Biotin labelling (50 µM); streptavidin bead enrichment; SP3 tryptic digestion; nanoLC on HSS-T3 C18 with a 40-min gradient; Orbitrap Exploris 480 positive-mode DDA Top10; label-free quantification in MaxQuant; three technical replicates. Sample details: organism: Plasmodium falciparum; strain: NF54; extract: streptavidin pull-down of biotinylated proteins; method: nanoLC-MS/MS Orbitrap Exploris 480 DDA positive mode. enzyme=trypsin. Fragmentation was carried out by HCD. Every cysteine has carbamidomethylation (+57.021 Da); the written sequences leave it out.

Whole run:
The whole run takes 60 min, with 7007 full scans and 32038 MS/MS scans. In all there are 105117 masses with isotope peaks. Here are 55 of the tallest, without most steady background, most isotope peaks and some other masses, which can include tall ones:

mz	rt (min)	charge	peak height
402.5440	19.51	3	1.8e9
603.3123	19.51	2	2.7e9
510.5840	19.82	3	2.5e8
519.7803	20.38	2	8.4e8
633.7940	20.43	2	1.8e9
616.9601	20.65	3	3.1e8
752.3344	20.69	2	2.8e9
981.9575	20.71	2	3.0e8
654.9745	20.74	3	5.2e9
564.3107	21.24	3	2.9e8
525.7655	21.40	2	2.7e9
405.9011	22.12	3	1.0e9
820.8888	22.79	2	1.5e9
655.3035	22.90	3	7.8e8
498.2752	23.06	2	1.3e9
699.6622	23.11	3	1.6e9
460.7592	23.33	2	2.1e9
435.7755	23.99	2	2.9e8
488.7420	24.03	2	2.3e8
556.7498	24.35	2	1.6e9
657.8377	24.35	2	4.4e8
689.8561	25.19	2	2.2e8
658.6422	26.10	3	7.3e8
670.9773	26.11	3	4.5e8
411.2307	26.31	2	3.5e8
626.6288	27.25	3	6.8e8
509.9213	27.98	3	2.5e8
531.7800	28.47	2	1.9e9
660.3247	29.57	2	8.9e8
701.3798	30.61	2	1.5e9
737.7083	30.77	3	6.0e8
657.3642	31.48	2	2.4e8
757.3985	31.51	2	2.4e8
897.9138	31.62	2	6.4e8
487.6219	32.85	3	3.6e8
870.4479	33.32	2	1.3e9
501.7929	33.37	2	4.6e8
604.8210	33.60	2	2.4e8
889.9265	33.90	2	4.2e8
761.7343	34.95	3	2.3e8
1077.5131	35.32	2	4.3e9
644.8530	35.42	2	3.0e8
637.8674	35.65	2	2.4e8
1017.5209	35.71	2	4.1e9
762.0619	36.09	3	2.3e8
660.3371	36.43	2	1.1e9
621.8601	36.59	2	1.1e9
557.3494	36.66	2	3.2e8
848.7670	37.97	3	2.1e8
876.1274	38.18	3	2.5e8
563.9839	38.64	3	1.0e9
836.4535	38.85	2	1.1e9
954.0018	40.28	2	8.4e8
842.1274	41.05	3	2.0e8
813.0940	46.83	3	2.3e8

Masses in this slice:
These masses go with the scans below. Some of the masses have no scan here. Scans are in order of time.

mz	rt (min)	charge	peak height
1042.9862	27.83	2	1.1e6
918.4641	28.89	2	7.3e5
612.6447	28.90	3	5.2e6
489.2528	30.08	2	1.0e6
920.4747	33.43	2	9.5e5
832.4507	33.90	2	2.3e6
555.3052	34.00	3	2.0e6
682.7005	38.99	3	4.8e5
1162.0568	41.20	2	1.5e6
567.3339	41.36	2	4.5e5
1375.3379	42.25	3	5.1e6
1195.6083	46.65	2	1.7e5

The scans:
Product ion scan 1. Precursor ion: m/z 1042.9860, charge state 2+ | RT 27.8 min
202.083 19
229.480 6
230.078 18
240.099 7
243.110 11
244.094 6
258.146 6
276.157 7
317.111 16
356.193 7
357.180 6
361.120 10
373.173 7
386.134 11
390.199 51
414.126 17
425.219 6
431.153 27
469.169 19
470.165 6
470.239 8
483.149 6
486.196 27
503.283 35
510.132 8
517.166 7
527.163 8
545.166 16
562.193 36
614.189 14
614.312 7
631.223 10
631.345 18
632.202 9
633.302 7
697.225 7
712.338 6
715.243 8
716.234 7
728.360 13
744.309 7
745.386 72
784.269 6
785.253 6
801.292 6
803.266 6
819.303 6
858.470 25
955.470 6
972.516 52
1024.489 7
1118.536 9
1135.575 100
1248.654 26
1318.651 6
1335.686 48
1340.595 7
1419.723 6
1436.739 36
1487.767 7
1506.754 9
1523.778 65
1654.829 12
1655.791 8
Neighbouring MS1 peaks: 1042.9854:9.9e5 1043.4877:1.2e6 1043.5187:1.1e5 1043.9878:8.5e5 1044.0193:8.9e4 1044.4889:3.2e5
Ions assigned: 1135.575: y9, 745.386: y6, 1523.778: y13, 972.516: y8, 390.199: y3, 1335.686: y11, 1436.739: y12, 562.193: b5, 503.283: y4, 431.153: b4, 1248.654: y10, 858.470: y7, 202.083: b2, 230.078: int. ND, 631.345: y5, 414.126: b4-NH3, 545.166: b5-NH3, 317.111: b3, 728.360: y6-NH3, 1654.829: y14, 243.110: int. NQ, 631.223: b6-H2O, 361.120: int. DNM, 1506.754: y13-NH3, 1118.536: y9-NH3, 632.202: b6-NH3, 470.239: int. NINQ, 276.157: y2, 1340.595: b12, 356.193: int. INQ, 373.173: y3-NH3, 614.312: y5-NH3, 1419.723: y12-NH3, 258.146: y2-H2O, 819.303: b8-H2O, 1318.651: y11-NH3, 357.180: int. INE, 244.094: int. NE
Rank 1: SNDNMSTSIYNINQINEK
Reliability: very high

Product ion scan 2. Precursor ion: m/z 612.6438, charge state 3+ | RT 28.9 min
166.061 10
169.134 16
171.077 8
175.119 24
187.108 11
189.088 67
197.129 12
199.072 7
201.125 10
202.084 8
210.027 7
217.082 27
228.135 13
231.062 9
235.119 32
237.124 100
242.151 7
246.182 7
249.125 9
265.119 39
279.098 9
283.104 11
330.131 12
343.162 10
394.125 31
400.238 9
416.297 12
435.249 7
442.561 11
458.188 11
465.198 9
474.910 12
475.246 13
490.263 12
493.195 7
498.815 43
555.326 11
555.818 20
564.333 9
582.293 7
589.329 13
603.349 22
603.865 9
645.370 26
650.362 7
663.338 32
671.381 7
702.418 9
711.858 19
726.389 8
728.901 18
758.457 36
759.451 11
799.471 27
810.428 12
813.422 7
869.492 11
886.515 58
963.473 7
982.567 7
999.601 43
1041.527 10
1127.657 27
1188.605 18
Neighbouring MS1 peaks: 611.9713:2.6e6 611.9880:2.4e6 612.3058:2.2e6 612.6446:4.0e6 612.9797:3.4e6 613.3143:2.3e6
Ions assigned: 189.088: a2, 886.515: y7, 999.601: y8, 758.457: y6, 394.125: int. YDD, 217.082: b2, 1127.657: y9, 645.370: y5, 175.119: y1, 555.818: y9-NH3++, 728.901: y12++, 416.297: y3, 810.428: y13++, 330.131: int. DDV, 458.188: int. DDVQ, 869.492: y7-NH3, 555.326: y9-H2O++, 343.162: int. DVQ, 564.333: y9++, 671.381: y11++, 982.567: y8-NH3, 435.249: y7-NH3++, 199.072: b2-H2O
Rank 1: DTYDDVQIQINDLKR
Reliability: very high
Likely interfering peptide: EFSENKDIAPVIDVTR [z=3] - 490.263: y4, 493.195: b4, 603.349: y5, 702.418: y6, 799.471: y7

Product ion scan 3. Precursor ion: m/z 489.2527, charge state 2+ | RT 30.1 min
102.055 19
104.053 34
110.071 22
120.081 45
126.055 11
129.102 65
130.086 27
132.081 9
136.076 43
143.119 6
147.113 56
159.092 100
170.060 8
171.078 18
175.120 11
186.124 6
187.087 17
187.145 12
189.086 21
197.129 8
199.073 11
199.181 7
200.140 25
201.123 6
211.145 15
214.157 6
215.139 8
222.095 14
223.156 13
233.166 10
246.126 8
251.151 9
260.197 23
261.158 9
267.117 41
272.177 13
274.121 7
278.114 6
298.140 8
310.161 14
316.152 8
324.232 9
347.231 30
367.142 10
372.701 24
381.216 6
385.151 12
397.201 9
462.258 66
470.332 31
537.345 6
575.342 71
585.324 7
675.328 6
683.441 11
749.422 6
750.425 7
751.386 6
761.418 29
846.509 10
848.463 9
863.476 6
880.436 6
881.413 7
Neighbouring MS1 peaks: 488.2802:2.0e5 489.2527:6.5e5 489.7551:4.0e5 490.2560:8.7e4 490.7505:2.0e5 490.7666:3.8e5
Ions assigned: 159.092: immonium W, 575.342: y5, 462.258: y4, 129.102: y1-H2O, 147.113: y1, 347.231: y3, 761.418: y6, 130.086: y1-NH3, 372.701: y6-NH3++, 260.197: y2, 189.086: a2, 102.055: a1, 385.151: b3-H2O, 199.073: b2-H2O, 848.463: y7, 298.140: int. IDS-H2O, 316.152: int. IDS, 246.126: int. SW-CO, 274.121: int. SW, 201.123: int. SL, 381.216: y6++
Rank 1: ESWIDSLK
Reliability: very high

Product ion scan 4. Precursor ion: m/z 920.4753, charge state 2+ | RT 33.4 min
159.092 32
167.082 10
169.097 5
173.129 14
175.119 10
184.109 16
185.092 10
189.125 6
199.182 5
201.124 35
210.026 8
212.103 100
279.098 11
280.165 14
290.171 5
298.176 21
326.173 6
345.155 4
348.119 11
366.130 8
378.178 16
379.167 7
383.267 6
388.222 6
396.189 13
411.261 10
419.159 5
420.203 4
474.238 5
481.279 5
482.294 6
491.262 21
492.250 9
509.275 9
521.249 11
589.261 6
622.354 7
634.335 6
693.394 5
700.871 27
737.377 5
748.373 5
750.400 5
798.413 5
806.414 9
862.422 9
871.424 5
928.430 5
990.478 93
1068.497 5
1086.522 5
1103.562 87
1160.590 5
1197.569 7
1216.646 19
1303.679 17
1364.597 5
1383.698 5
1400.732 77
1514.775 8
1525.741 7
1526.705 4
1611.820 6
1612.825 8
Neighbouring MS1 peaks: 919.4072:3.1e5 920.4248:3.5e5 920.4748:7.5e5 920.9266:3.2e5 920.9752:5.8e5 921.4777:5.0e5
Ions assigned: 212.103: int. PN, 990.478: y9, 1103.562: y10, 1400.732: y13, 201.124: a2, 700.871: y13++, 298.176: a3, 1216.646: y11, 1303.679: y12, 184.109: int. PN-CO, 396.189: int. PNPS, 521.249: y4, 411.261: int. PSII, 175.119: y1, 167.082: int. PS-H2O, 185.092: int. PS, 862.422: y7, 509.275: int. PNPSI, 806.414: y15++, 1514.775: y14, 1612.825: y15 M+1, 622.354: int. PNPSII, 482.294: int. PSIIA, 326.173: b3, 634.335: y5, 1611.820: y15, 737.377: b7, 1383.698: y13-NH3, 748.373: y6, 420.203: y3
Rank 1: DIPNPSIIAGNNITNMR
Reliability: very high

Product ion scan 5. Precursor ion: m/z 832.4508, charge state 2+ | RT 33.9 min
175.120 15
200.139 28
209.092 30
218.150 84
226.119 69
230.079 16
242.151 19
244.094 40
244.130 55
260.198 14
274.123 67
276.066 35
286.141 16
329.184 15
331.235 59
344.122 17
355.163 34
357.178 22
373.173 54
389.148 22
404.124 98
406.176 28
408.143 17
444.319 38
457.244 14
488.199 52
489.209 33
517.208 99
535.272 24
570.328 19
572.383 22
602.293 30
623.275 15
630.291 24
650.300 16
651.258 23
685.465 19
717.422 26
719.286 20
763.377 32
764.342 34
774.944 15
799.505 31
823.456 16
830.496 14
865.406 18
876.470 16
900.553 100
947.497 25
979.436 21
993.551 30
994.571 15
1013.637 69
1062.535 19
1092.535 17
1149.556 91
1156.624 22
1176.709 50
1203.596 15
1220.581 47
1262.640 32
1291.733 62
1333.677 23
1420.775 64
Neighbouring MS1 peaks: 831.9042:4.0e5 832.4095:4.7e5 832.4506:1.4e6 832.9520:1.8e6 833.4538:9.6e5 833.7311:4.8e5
Ions assigned: 900.553: y8, 218.150: y2, 226.119: b2-H2O, 1013.637: y9, 1420.775: y12, 1291.733: y11, 331.235: y3, 244.130: b2, 373.173: b3, 488.199: b4, 1176.709: y10, 1220.581: b10, 444.319: y4, 355.163: b3-H2O, 764.342: b6, 799.505: y7, 200.139: y2-H2O, 1333.677: b11, 651.258: b5, 572.383: y5, 979.436: b8, 242.151: int. LQ, 685.465: y6, 865.406: b7, 408.143: int. EDY, 1092.535: b9, 823.456: precursor-H2O++, 329.184: int. LTN, 774.944: y13++, 457.244: int. TNLQ
Rank 1: DKEDYLTNLQILAK
Reliability: very high

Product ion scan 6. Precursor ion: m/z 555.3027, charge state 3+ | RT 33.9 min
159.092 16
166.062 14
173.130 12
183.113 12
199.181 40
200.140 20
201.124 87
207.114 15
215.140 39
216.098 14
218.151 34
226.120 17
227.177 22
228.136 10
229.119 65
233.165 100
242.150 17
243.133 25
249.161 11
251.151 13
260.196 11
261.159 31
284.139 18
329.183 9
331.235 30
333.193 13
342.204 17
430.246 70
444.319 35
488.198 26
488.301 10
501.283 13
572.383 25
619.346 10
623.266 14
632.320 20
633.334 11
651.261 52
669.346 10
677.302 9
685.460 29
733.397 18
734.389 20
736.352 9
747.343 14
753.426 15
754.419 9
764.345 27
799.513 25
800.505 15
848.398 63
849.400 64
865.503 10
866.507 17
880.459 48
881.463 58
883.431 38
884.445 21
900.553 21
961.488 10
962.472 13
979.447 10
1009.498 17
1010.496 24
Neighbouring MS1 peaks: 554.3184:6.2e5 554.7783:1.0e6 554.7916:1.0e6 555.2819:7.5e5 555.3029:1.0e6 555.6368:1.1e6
Same neutral mass as scan 5, at another charge and at about the same time. The peaks in common include that scan's b8, y2, y3, y4, y5, y6, y7 and y8.
Ions assigned: 201.124: y2-NH3, 651.261: b5, 444.319: y4, 218.151: y2, 331.235: y3, 685.460: y6, 764.345: b6, 488.198: b4, 572.383: y5, 799.513: y7, 900.553: y8, 200.140: y2-H2O, 226.120: b2-H2O, 623.266: a5, 979.447: b8, 736.352: a6, 329.183: int. LTN
Rank 1: DKEDYLTNLQILAK
Reliability: very high
Likely interfering peptide: FLTDMAPWK [z=2] - 261.159: b2, 333.193: y2, 430.246: y3, 501.283: y4, 632.320: y5, 848.398: y7, 961.488: y8

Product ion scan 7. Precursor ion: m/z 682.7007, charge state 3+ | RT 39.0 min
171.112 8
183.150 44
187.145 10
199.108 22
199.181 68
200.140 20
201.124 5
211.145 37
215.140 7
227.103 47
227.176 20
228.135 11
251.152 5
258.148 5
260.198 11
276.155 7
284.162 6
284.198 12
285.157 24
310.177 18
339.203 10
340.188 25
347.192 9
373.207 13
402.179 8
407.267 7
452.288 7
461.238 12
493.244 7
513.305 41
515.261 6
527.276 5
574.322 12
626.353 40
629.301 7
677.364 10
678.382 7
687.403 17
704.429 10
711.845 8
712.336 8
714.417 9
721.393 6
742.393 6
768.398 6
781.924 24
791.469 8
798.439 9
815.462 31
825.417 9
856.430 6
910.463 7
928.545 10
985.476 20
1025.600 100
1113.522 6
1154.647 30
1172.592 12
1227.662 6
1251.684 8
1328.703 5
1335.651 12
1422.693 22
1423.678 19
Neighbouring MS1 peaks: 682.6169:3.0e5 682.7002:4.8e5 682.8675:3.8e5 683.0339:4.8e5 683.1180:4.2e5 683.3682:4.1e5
Ions assigned: 199.181: a2, 285.157: y4-NH3++, 1422.693: y11, 227.176: b2, 310.177: y2, 284.198: b3, 1335.651: y10, 1172.592: y9, 714.417: y5, 825.417: y13++, 711.845: y11++, 910.463: y15++
Rank 1: LIGINLSYDDLDKYIYK
Reliability: very high
Likely interfering peptide: YTHLNLNEISTLTSGEHLSPIFLK [z=4] - 260.198: y2, 402.179: b3, 407.267: y3, 515.261: b4, 742.393: b6, 856.430: b7, 985.476: b8

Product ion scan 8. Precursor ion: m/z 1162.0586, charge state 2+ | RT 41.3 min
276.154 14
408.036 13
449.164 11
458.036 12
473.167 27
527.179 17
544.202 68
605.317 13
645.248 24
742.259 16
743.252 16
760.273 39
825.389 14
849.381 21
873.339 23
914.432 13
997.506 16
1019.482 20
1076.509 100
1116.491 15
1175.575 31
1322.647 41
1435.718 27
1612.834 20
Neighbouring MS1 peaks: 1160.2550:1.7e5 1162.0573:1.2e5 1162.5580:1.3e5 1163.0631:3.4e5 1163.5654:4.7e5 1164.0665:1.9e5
Ions assigned: -
Rank 1: unknown

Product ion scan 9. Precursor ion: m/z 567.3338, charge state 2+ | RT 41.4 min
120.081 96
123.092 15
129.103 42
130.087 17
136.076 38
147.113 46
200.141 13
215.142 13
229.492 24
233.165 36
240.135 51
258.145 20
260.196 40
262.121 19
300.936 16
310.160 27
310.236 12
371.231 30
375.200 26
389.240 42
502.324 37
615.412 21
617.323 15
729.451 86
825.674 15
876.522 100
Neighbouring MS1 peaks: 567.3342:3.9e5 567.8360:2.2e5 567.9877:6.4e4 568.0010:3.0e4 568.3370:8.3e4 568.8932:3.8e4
Ions assigned: 876.522: y7, 120.081: immonium F, 729.451: y6, 240.135: b3-H2O, 147.113: y1, 129.103: y1-H2O, 389.240: y3, 260.196: y2, 502.324: y4, 371.231: y3-H2O, 615.412: y5, 258.145: b3, 262.121: int. FN, 130.087: y1-NH3
Rank 1: GSLFNLIELK
Reliability: very high

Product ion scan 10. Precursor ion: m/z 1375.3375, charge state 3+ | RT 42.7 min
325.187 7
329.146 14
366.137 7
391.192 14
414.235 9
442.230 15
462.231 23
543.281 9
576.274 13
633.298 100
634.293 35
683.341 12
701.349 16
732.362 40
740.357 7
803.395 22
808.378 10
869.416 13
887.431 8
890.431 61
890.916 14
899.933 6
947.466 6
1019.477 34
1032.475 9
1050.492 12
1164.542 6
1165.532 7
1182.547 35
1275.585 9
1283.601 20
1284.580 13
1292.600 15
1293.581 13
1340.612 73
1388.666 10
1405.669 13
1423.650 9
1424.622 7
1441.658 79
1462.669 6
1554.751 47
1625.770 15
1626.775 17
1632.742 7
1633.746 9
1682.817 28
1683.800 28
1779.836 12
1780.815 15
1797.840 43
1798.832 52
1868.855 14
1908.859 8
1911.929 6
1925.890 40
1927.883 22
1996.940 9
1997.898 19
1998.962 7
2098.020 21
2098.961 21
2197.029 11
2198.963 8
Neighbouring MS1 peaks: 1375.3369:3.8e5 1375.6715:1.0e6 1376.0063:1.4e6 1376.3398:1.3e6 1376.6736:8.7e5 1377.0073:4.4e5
Ions assigned: -
Rank 1: unassigned

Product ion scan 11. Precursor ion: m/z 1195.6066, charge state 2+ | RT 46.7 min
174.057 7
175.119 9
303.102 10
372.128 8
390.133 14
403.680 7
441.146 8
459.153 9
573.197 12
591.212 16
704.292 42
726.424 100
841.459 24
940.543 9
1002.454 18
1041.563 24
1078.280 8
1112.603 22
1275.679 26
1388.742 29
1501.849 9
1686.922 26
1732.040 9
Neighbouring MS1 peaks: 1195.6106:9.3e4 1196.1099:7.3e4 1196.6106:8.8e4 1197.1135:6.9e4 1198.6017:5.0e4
Ions assigned: 726.424: y6, 704.292: b6, 1388.742: y12, 1275.679: y11, 1686.922: y15, 1041.563: y9, 841.459: y7, 1112.603: y10, 1002.454: b9, 591.212: b5, 390.133: b3, 573.197: b5-H2O, 303.102: b2, 175.119: y1, 459.153: b4-H2O, 1501.849: y13, 372.128: b3-H2O, 174.057: b1
Rank 1: (+42.01)-MESSNIGQILYATVDPNINIR
Reliability: very high

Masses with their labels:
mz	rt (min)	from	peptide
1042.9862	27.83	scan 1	SNDNMSTSIYNINQINEK
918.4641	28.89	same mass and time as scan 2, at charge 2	DTYDDVQIQINDLKR
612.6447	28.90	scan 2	DTYDDVQIQINDLKR
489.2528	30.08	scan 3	ESWIDSLK
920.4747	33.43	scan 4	DIPNPSIIAGNNITNMR
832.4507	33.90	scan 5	DKEDYLTNLQILAK
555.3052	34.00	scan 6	DKEDYLTNLQILAK
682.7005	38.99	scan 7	LIGINLSYDDLDKYIYK
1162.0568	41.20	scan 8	unknown
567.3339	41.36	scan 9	GSLFNLIELK
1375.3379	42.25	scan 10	unknown
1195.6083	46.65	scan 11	(+42.01)-MESSNIGQILYATVDPNINIR